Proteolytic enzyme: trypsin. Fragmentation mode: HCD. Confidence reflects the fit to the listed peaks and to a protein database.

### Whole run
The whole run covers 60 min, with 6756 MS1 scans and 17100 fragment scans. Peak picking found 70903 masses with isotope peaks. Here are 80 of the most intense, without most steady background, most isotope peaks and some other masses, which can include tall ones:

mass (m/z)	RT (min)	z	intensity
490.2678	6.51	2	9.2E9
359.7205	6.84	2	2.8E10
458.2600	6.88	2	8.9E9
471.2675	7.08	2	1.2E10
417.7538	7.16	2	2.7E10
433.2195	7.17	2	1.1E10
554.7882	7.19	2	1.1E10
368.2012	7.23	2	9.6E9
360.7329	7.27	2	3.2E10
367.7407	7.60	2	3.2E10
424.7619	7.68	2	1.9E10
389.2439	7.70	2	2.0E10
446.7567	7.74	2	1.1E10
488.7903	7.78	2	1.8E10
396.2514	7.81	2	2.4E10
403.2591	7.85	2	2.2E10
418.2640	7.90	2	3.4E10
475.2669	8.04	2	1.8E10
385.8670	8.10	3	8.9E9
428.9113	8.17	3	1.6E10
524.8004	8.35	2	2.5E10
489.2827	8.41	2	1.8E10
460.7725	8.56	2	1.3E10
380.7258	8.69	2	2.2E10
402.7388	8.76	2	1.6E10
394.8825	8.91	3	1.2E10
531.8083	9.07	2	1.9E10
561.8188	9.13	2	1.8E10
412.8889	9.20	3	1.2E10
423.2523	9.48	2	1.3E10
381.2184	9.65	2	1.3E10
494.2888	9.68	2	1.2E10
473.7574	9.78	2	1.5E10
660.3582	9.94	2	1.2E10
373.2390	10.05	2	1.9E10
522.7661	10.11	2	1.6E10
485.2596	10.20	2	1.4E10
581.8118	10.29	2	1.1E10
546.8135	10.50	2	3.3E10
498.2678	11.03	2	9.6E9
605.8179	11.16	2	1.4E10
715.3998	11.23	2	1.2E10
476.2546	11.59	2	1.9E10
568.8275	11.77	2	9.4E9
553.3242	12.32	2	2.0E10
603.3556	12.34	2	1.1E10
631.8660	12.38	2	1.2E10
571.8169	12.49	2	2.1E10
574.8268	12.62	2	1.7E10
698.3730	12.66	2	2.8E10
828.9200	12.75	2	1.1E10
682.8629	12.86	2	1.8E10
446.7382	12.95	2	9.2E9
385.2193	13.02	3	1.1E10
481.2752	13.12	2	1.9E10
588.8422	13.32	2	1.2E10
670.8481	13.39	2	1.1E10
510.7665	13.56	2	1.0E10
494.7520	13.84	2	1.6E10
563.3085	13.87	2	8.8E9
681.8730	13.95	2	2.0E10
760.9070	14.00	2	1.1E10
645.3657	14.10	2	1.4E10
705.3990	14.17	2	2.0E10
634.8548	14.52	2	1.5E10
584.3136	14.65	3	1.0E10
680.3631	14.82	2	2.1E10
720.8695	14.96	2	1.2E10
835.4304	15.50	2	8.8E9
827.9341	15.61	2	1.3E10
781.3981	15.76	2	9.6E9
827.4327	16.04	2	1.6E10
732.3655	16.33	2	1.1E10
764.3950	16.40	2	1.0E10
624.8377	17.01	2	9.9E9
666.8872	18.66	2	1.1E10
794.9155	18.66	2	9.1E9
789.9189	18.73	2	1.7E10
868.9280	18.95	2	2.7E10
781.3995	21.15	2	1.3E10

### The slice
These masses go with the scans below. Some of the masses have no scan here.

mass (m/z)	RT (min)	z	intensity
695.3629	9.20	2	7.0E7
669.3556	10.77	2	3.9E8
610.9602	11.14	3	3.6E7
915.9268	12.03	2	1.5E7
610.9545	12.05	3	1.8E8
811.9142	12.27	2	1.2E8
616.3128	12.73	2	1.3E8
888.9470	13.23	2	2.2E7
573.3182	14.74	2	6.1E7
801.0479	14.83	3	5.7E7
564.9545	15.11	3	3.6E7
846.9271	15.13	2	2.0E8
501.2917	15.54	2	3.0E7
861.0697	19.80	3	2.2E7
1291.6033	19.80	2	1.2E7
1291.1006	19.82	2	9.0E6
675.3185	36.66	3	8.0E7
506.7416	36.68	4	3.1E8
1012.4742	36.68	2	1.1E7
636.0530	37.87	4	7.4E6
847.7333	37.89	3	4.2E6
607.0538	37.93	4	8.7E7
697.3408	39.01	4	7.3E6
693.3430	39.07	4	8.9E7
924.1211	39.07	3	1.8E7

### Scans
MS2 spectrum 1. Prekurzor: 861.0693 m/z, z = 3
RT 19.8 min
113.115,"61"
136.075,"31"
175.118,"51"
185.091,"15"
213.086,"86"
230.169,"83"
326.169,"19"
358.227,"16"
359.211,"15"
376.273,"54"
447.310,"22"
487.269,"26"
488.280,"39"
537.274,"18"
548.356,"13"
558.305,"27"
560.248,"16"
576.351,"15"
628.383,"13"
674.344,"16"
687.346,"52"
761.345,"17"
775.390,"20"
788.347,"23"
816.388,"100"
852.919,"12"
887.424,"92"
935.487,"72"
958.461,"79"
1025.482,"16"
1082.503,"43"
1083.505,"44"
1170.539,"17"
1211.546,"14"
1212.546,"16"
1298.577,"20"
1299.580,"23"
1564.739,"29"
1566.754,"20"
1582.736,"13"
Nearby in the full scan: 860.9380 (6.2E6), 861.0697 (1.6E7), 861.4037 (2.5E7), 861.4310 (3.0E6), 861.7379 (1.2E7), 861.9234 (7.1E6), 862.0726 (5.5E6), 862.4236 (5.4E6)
Shortlist:
1. [+229.1629]-QEAEEAAPDLSEGYSTADELAR: confident, 99%
Interpreted peaks: immonium Y = 136.075, y1 = 175.118, internal PD-CO = 185.091, internal PD = 213.086, cleaved tag = 230.169, internal PDL = 326.169, b1 = 358.227, b2 = 487.269, y4 = 488.280, b3 = 558.305, y6 = 674.344, b4 = 687.346, y7 = 775.390, b5 = 816.388, b6 = 887.424, b7 = 958.461, y9 = 1025.482, y10 = 1082.503, y10 isotope = 1083.505, b9 = 1170.539, y11 = 1211.546, y11 isotope = 1212.546, y12 = 1298.577, y12 isotope = 1299.580

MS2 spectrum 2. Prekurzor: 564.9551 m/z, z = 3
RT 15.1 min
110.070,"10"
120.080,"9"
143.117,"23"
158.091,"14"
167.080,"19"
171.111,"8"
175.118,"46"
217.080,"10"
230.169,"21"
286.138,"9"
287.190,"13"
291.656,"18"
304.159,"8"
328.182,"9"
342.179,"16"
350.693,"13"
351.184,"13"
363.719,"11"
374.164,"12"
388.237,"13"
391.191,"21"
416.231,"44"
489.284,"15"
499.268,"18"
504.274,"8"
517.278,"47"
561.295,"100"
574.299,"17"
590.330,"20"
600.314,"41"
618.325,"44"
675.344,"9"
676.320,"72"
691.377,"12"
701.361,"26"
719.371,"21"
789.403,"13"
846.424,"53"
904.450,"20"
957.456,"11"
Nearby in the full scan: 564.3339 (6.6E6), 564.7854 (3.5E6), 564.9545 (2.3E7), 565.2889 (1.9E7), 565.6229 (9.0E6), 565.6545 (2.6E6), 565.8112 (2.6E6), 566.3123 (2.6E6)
Shortlist:
1. [+229.1629]-GETTTQGLDGLSER: confident, 99%
Interpreted peaks: internal GL-CO = 143.117, y1-NH3 = 158.091, internal GL = 171.111, y1 = 175.118, internal SE = 217.080, cleaved tag = 230.169, internal GLD = 286.138, b1 = 287.190, y2 = 304.159, y3-NH3 = 374.164, a2 = 388.237, y3 = 391.191, b2 = 416.231, a3 = 489.284, b3-H2O = 499.268, y4 = 504.274, b3 = 517.278, y5 = 561.295, a4 = 590.330, b4-H2O = 600.314, b4 = 618.325, y6 = 676.320, a5 = 691.377, b5-H2O = 701.361, b5 = 719.371, y7 = 789.403, y8 = 846.424, b7 = 904.450, y9-NH3 = 957.456

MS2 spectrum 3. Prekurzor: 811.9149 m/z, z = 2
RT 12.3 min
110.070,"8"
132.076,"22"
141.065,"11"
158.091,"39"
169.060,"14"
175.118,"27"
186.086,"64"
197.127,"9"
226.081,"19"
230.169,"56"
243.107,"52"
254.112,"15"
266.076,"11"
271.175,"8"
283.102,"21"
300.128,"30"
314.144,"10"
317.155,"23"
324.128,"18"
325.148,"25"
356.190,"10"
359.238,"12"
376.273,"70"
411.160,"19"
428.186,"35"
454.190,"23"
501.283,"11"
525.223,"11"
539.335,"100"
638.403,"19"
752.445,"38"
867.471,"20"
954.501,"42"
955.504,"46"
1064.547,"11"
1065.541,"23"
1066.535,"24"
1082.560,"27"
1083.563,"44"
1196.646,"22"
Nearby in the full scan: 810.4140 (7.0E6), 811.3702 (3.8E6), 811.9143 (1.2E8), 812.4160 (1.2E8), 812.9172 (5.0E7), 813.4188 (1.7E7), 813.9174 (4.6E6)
Shortlist:
1. NANQIQSDNVYK[+229.1629]: confident, 99%
Interpreted peaks: a2 = 158.091, b2-NH3 = 169.060, b2 = 186.086, cleaved tag = 230.169, internal NQ = 243.107, b3-NH3 = 283.102, b3 = 300.128, internal ANQ = 314.144, internal NQI = 356.190, y1 = 376.273, b4-NH3 = 411.160, b4 = 428.186, y2 = 539.335, y3 = 638.403, y4 = 752.445, y5 = 867.471, y6 = 954.501, y6 isotope = 955.504, y7-H2O = 1064.547, y7-NH3 = 1065.541, y7-NH3 isotope = 1066.535, y7 = 1082.560

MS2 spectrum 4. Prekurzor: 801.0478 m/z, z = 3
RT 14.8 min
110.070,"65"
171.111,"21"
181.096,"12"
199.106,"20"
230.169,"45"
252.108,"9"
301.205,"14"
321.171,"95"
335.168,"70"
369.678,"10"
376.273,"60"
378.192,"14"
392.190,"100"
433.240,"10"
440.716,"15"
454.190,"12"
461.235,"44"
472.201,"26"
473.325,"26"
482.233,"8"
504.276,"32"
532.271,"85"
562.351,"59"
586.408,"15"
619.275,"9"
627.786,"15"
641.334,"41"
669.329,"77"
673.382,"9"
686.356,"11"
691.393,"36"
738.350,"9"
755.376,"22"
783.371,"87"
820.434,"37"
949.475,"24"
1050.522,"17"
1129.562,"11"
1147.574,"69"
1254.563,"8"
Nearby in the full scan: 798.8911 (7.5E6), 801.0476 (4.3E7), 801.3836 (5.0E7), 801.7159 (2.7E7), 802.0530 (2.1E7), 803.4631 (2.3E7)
Shortlist:
1. [+229.1629]-AC[+57.0215]AHNPTGTDPTEEEWK[+229.1629]: confident, 99%
Interpreted peaks: immonium H = 110.070, internal PT-CO = 171.111, internal PT-H2O = 181.096, internal PT = 199.106, cleaved tag = 230.169, internal HN = 252.108, b1 = 301.205, b4^2+ = 335.168, y1 = 376.273, b5^2+ = 392.190, a2 = 433.240, b6^2+ = 440.716, b2 = 461.235, internal PTGTD = 472.201, b7-H2O^2+ = 482.233, a3 = 504.276, b3 = 532.271, y2 = 562.351, b10-NH3^2+ = 619.275, b10^2+ = 627.786, a4 = 641.334, b4 = 669.329, y3-H2O = 673.382, y3 = 691.393, a5 = 755.376, b5 = 783.371, y4 = 820.434, y5 = 949.475, y6 = 1050.522, y7-H2O = 1129.562, y7 = 1147.574, b10 = 1254.563

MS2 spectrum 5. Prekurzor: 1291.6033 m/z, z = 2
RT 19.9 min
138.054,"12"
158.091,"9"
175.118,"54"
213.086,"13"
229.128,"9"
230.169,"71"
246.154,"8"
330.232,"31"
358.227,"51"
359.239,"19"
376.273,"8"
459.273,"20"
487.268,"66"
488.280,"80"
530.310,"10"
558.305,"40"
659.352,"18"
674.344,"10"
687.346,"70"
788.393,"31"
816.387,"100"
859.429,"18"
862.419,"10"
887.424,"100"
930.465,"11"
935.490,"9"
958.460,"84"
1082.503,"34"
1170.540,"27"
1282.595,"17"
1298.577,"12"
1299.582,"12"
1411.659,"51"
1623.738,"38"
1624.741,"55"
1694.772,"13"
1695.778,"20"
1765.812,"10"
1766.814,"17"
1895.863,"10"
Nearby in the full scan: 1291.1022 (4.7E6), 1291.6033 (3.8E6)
Shortlist:
1. [+229.1629]-QEAEEAAPDLSEGYSTADELAR as its M+1 isotope: confident, 99%
Interpreted peaks: y1-NH3 = 158.091, y1 = 175.118, internal PD = 213.086, y2-NH3 = 229.128, cleaved tag = 230.169, y2 = 246.154, a1 = 330.232, b1 = 358.227, y3 = 359.239, a2 = 459.273, b2 = 487.268, y4 = 488.280, a3 = 530.310, b3 = 558.305, a4 = 659.352, y6 = 674.344, b4 = 687.346, a5 = 788.393, b5 = 816.387, a6 = 859.429, y8 = 862.419, b6 = 887.424, a7 = 930.465, b7 = 958.460, y10 = 1082.503, b9 = 1170.540, p-NH3^2+ = 1282.595, y12 = 1298.577, y12 isotope = 1299.582, y13 = 1411.659, y15 = 1623.738, y15 isotope = 1624.741, y16 = 1694.772, y16 isotope = 1695.778, y17 = 1765.812, y17 isotope = 1766.814

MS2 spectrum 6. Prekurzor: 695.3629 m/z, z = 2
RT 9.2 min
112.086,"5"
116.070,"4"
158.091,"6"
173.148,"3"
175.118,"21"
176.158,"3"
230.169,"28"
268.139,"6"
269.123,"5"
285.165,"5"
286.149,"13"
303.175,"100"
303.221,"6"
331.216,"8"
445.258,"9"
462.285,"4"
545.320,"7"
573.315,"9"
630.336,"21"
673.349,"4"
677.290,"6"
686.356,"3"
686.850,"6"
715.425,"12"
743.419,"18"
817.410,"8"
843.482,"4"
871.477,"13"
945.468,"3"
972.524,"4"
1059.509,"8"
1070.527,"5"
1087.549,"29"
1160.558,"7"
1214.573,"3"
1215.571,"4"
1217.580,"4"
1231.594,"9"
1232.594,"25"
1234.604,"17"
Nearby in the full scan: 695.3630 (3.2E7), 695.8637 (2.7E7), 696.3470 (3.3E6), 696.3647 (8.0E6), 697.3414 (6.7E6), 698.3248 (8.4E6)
Shortlist:
1. [+229.1629]-TNQGLQTDQR: confident, 99%
Interpreted peaks: immonium R-NH3 = 112.086, y1-NH3 = 158.091, y1 = 175.118, cleaved tag = 230.169, y2-H2O = 285.165, y2-NH3 = 286.149, y2 = 303.175, a1 = 303.221, b1 = 331.216, b2 = 445.258, a3 = 545.320, b3 = 573.315, b4 = 630.336, p-H2O^2+ = 686.356, p-NH3^2+ = 686.850, a5 = 715.425, b5 = 743.419, y7 = 817.410, a6 = 843.482, b6 = 871.477, y8 = 945.468, b7 = 972.524, y9 = 1059.509, b8-NH3 = 1070.527, b8 = 1087.549

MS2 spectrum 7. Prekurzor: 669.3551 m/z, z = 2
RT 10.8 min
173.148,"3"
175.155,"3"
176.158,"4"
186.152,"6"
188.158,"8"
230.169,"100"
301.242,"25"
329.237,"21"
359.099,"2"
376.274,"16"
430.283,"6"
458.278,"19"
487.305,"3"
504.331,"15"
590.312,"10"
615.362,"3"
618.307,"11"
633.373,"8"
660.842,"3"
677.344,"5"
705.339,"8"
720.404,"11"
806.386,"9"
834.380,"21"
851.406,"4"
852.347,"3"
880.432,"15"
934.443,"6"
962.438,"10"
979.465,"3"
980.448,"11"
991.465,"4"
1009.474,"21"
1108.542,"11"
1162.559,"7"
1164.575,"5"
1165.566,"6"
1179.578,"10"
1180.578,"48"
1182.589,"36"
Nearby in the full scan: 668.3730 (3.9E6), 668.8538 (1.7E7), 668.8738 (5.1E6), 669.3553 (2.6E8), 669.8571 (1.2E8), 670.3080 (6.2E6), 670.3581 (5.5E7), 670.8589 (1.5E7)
Shortlist:
1. [+229.1629]-VEC[+57.0215]SEQK[+229.1629]: confident, 99%
Interpreted peaks: cleaved tag = 230.169, a1 = 301.242, b1 = 329.237, y1 = 376.274, a2 = 430.283, b2 = 458.278, y2-NH3 = 487.305, y2 = 504.331, a3 = 590.312, y3-H2O = 615.362, b3 = 618.307, y3 = 633.373, p-NH3^2+ = 660.842, a4 = 677.344, b4 = 705.339, y4 = 720.404, a5 = 806.386, b5 = 834.380, y5 = 880.432, a6 = 934.443, b6 = 962.438, y6-H2O = 991.465, y6 = 1009.474

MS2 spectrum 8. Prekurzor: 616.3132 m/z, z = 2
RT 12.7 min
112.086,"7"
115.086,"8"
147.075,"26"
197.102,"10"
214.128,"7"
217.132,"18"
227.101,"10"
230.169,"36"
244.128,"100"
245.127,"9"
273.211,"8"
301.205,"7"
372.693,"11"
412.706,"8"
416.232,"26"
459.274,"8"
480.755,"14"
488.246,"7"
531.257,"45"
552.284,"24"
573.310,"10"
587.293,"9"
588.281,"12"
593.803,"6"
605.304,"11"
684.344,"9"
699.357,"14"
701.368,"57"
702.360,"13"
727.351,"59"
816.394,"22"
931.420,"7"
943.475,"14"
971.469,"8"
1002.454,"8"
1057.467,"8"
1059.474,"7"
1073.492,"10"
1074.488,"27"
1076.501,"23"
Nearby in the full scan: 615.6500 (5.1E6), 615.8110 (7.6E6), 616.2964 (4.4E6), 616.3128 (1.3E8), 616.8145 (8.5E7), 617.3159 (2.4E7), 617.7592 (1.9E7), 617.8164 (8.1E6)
Shortlist:
1. [+229.1629]-ADDGRPFPQ: confident, 99%
Interpreted peaks: immonium R-NH3 = 112.086, y1 = 147.075, internal GR = 214.128, internal PF-CO = 217.132, y2-NH3 = 227.101, cleaved tag = 230.169, y2 = 244.128, internal PF = 245.127, a1 = 273.211, b1 = 301.205, b5^2+ = 372.693, b6-NH3^2+ = 412.706, b2 = 416.232, y4 = 488.246, b3 = 531.257, b4 = 588.281, y6-NH3 = 684.344, y6 = 701.368, b5-NH3 = 727.351, y7 = 816.394, y8 = 931.420, b7-NH3 = 971.469

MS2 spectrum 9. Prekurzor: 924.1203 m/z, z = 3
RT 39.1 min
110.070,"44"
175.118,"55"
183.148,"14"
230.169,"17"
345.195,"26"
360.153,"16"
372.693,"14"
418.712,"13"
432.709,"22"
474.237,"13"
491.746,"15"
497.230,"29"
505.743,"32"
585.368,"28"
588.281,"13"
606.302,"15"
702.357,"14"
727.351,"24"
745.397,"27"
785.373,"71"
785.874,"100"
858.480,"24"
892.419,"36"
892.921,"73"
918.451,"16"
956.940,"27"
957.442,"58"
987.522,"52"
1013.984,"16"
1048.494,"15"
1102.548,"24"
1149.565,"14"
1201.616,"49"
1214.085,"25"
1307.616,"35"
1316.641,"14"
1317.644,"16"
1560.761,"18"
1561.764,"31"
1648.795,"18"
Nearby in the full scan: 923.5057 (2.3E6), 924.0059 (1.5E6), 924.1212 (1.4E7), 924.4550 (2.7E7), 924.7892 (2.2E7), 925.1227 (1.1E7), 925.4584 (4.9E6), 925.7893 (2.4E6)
Shortlist:
1. [+229.1629]-DEGGRHEISPFDVDEIC[+57.0215]PISLR: confident, 99%
Interpreted peaks: immonium H = 110.070, y1 = 175.118, cleaved tag = 230.169, b1 = 345.195, internal PFD = 360.153, b5^2+ = 372.693, b6-NH3^2+ = 432.709, b2 = 474.237, b7-NH3^2+ = 497.230, b7^2+ = 505.743, y5 = 585.368, b4 = 588.281, b5-NH3 = 727.351, y6 = 745.397, b12^2+ = 785.373, b12^2+ isotope = 785.874, y7 = 858.480, b14^2+ = 892.419, b14^2+ isotope = 892.921, p-NH3^3+ = 918.451, b15^2+ = 956.940, b15^2+ isotope = 957.442, y8 = 987.522, y17^2+ = 1013.984, y9 = 1102.548, y10 = 1201.616, y11 = 1316.641, y11 isotope = 1317.644, y13 = 1560.761, y13 isotope = 1561.764

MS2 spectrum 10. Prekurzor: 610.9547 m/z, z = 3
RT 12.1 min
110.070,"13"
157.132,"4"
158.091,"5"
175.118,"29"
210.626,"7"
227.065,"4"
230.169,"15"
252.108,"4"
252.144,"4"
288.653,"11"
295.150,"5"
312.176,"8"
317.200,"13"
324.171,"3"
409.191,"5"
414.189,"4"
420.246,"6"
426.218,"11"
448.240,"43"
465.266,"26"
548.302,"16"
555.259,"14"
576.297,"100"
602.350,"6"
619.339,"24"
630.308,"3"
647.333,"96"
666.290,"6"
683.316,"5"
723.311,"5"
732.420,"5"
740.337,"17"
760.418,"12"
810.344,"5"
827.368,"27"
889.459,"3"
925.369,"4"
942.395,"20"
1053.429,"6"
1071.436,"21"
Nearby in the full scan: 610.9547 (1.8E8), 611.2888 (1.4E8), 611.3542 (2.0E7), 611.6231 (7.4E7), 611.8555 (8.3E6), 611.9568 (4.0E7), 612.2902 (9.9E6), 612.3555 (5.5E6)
Shortlist:
1. [+229.1629]-SMQAIEDSGQENHR: confident, 99%
Interpreted peaks: immonium H = 110.070, y1-NH3 = 158.091, y1 = 175.118, cleaved tag = 230.169, internal NH = 252.108, y2-NH3 = 295.150, y2 = 312.176, b1 = 317.200, y3-NH3 = 409.191, y7^2+ = 414.189, a2 = 420.246, y3 = 426.218, b2 = 448.240, a3 = 548.302, y4 = 555.259, b3 = 576.297, a4 = 619.339, b4-NH3 = 630.308, b4 = 647.333, y5-NH3 = 666.290, y5 = 683.316, y6-NH3 = 723.311, a5 = 732.420, y6 = 740.337, b5 = 760.418, y7-NH3 = 810.344, y7 = 827.368, b6 = 889.459, y8-NH3 = 925.369, y8 = 942.395, y9-H2O = 1053.429, y9 = 1071.436

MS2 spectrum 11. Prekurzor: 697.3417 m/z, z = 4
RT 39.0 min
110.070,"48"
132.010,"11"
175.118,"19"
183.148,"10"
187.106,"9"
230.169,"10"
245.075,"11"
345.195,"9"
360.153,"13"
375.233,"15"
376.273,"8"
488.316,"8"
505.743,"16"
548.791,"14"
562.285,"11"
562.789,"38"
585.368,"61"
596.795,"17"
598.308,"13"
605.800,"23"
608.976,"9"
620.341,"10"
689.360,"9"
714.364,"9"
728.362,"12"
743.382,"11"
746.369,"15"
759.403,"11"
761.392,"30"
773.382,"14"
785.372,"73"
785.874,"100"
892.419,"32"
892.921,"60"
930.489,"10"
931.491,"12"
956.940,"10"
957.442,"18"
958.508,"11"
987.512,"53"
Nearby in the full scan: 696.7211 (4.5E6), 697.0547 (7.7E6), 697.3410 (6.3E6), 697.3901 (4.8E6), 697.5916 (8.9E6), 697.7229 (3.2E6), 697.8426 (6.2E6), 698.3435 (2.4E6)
Relative to scan 9, the neutral mass is about 16.00 Da heavier. Shared peaks include scan 9's b1, b7^2+, b12^2+, b14^2+, b15^2+ and y1. Shifted by that mass: scan 9's y6 to 761.392.
Shortlist:
1. [+229.1629]-DEGGRHEISPFDVDEIC[+57.0215]P[+15.9949]ISLR: leaning, 70%
Interpreted peaks: immonium H = 110.070, y1 = 175.118, cleaved tag = 230.169, b1 = 345.195, internal PFD = 360.153, y3 = 375.233, y4 = 488.316, b7^2+ = 505.743, b8^2+ = 562.285, b9-H2O^2+ = 596.795, b9^2+ = 605.800, y6-H2O = 743.382, y6 = 761.392, b12^2+ = 785.372, b12^2+ isotope = 785.874, b14^2+ = 892.419, b14^2+ isotope = 892.921, b15^2+ = 956.940, b15^2+ isotope = 957.442

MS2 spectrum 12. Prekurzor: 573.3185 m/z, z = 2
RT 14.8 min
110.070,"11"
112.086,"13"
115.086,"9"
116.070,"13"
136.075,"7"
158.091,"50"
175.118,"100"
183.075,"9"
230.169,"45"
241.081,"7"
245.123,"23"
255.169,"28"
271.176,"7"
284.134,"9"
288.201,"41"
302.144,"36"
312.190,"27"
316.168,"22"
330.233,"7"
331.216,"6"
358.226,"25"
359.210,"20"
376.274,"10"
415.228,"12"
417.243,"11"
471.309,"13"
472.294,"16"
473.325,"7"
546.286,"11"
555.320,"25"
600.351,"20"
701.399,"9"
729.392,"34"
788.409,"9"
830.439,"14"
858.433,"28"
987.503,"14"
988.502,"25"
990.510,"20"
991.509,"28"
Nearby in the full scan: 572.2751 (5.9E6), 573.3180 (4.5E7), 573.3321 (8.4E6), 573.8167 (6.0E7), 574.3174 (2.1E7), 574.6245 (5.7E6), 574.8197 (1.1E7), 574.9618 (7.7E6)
Shortlist:
1. [+229.1629]-QLEEELR: confident, 99%
Interpreted peaks: immonium R-NH3 = 112.086, y1-NH3 = 158.091, y1 = 175.118, cleaved tag = 230.169, y2-NH3 = 271.176, y2 = 288.201, a1 = 330.233, b1 = 358.226, y3 = 417.243, b2 = 471.309, y4 = 546.286, b3 = 600.351, a4 = 701.399, b4 = 729.392, y6 = 788.409, a5 = 830.439, b5 = 858.433

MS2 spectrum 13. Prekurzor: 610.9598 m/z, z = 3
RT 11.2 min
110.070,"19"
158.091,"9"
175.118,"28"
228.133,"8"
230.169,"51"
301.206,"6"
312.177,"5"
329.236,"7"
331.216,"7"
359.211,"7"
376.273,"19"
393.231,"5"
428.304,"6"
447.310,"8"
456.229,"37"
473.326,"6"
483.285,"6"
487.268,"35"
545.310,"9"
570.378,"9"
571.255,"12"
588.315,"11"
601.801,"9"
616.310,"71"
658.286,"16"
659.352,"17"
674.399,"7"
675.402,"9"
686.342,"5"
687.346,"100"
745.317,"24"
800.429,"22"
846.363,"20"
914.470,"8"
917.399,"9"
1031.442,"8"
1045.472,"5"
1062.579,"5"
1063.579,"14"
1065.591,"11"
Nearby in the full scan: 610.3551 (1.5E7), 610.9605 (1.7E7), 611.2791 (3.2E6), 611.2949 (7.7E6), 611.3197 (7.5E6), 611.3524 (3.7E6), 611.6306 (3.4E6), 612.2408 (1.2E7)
Shortlist:
1. [+229.1629]-AADEALNATSSN[+0.9840]GSHR: confident, 99%
Interpreted peaks: immonium H = 110.070, y1-NH3 = 158.091, y1 = 175.118, internal LN = 228.133, cleaved tag = 230.169, b1 = 301.206, y2 = 312.177, y4 = 456.229, b3 = 487.268, y5 = 571.255, a4 = 588.315, b4 = 616.310, y6 = 658.286, a5 = 659.352, b5 = 687.346, y7 = 745.317, b6 = 800.429, y8 = 846.363, b7 = 914.470, y9 = 917.399, y10 = 1031.442

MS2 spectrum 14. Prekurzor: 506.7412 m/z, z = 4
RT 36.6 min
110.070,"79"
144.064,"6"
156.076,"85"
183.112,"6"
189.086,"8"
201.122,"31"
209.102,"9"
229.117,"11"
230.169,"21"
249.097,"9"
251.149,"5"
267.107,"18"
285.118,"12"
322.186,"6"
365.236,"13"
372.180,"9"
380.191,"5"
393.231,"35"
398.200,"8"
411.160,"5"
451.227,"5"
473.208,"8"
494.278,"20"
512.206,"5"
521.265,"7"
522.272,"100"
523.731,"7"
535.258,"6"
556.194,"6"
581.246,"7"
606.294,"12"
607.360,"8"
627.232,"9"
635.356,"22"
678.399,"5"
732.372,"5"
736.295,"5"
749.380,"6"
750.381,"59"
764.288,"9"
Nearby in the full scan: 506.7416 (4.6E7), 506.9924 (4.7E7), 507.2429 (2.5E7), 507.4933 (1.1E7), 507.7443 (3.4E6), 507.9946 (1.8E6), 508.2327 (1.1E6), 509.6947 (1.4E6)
Shortlist:
1. [+229.1629]-YEIDLDTSDHAHLEH: confident, 99%
Interpreted peaks: immonium H = 110.070, y1 = 156.076, internal TS = 189.086, internal ID-CO = 201.122, internal HA = 209.102, internal ID = 229.117, cleaved tag = 230.169, internal HL = 251.149, y2-H2O = 267.107, y2 = 285.118, internal AHL = 322.186, a1 = 365.236, y6^2+ = 372.180, y3-H2O = 380.191, b1 = 393.231, y3 = 398.200, internal SDHA = 411.160, internal AHLE = 451.227, y8^2+ = 473.208, a2 = 494.278, b2 = 522.272, y9^2+ = 523.731, y4 = 535.258, y10^2+ = 581.246, y5 = 606.294, a3 = 607.360, b3 = 635.356, b4-H2O = 732.372, b4 = 750.381

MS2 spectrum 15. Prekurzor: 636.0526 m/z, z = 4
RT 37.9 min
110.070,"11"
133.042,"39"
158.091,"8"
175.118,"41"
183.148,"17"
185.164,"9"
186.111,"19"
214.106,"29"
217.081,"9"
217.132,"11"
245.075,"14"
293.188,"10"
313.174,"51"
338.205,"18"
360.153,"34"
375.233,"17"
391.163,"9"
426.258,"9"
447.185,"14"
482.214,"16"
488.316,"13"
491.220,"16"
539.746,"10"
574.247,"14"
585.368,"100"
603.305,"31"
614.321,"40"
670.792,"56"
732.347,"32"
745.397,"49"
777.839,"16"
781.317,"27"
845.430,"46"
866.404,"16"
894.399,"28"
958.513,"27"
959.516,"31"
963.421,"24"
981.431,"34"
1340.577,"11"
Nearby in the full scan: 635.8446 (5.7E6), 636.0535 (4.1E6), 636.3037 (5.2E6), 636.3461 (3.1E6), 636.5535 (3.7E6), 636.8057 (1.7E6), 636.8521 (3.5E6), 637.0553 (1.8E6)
Compared with scan 9, the neutral mass is about 229.16 Da lighter. Shared peaks include that scan's y1, y5 and y6. Shifted by that mass, divided by the ion's charge: scan 9's b2 to 245.075, b7^2+ to 391.163, b12^2+ to 670.792, b14^2+ to 777.839.
Shortlist:
1. DEGGRHEISPFDVDEIC[+57.0215]PISLR: confident, 99%
Interpreted peaks: immonium H = 110.070, immonium C(cam) = 133.042, y1-NH3 = 158.091, y1 = 175.118, a2 = 217.081, b2 = 245.075, y5^2+ = 293.188, internal PFD = 360.153, y3 = 375.233, b7^2+ = 391.163, internal SPFD = 447.185, b9-H2O^2+ = 482.214, y4 = 488.316, b9^2+ = 491.220, b10^2+ = 539.746, internal PFDVD = 574.247, y5 = 585.368, b12^2+ = 670.792, y6 = 745.397, b14^2+ = 777.839, b7 = 781.317, a8 = 866.404, b8 = 894.399, b9-H2O = 963.421, b9 = 981.431, b12 = 1340.577

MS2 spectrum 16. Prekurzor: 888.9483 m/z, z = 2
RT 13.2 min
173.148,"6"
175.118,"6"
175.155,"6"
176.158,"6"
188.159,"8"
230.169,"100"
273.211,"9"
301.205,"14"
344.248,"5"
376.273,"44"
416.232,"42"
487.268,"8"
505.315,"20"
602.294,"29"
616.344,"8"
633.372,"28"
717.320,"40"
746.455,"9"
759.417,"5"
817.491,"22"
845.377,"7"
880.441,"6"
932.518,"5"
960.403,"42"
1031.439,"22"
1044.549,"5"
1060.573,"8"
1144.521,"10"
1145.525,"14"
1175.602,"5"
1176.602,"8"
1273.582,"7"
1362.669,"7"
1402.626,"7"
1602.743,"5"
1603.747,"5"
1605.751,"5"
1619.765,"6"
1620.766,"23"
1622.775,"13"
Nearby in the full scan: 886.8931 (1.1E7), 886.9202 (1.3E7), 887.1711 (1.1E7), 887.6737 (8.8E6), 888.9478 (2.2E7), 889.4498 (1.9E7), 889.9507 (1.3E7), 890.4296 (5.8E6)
Shortlist:
1. [+229.1629]-ADAN[+0.9840]DQDAIQEK[+229.1629]: confident, 99%
Interpreted peaks: cleaved tag = 230.169, a1 = 273.211, b1 = 301.205, y1 = 376.273, b2 = 416.232, b3 = 487.268, y2 = 505.315, b4 = 602.294, y3-NH3 = 616.344, y3 = 633.372, b5 = 717.320, y4 = 746.455, y5 = 817.491, b6 = 845.377, p-NH3^2+ = 880.441, y6 = 932.518, b7 = 960.403, b8 = 1031.439, y7 = 1060.573, b9 = 1144.521, b9 isotope = 1145.525, y8 = 1175.602

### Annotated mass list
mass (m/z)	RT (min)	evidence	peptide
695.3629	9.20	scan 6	[+229.1629]-TNQGLQTDQR
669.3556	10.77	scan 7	[+229.1629]-VEC[+57.0215]SEQK[+229.1629]
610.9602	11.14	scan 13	[+229.1629]-AADEALNATSSN[+0.9840]GSHR
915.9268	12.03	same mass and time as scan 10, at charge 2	[+229.1629]-SMQAIEDSGQENHR
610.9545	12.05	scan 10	[+229.1629]-SMQAIEDSGQENHR
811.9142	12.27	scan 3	NANQIQSDNVYK[+229.1629]
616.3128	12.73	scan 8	[+229.1629]-ADDGRPFPQ
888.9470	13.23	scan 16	[+229.1629]-ADAN[+0.9840]DQDAIQEK[+229.1629]
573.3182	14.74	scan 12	[+229.1629]-QLEEELR
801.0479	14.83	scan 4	[+229.1629]-AC[+57.0215]AHNPTGTDPTEEEWK[+229.1629]
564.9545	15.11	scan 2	[+229.1629]-GETTTQGLDGLSER
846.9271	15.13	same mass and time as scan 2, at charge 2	[+229.1629]-GETTTQGLDGLSER
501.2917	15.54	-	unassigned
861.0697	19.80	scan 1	[+229.1629]-QEAEEAAPDLSEGYSTADELAR
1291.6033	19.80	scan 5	[+229.1629]-QEAEEAAPDLSEGYSTADELAR as its M+1 isotope
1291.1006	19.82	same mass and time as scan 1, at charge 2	[+229.1629]-QEAEEAAPDLSEGYSTADELAR
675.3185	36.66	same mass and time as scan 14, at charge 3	[+229.1629]-YEIDLDTSDHAHLEH
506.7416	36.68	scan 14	[+229.1629]-YEIDLDTSDHAHLEH
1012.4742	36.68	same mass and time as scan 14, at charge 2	[+229.1629]-YEIDLDTSDHAHLEH
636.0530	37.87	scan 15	DEGGRHEISPFDVDEIC[+57.0215]PISLR
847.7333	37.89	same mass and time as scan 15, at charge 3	DEGGRHEISPFDVDEIC[+57.0215]PISLR
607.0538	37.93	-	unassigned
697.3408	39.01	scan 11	[+229.1629]-DEGGRHEISPFDVDEIC[+57.0215]P[+15.9949]ISLR (uncertain)
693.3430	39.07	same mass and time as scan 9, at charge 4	[+229.1629]-DEGGRHEISPFDVDEIC[+57.0215]PISLR
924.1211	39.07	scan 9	[+229.1629]-DEGGRHEISPFDVDEIC[+57.0215]PISLR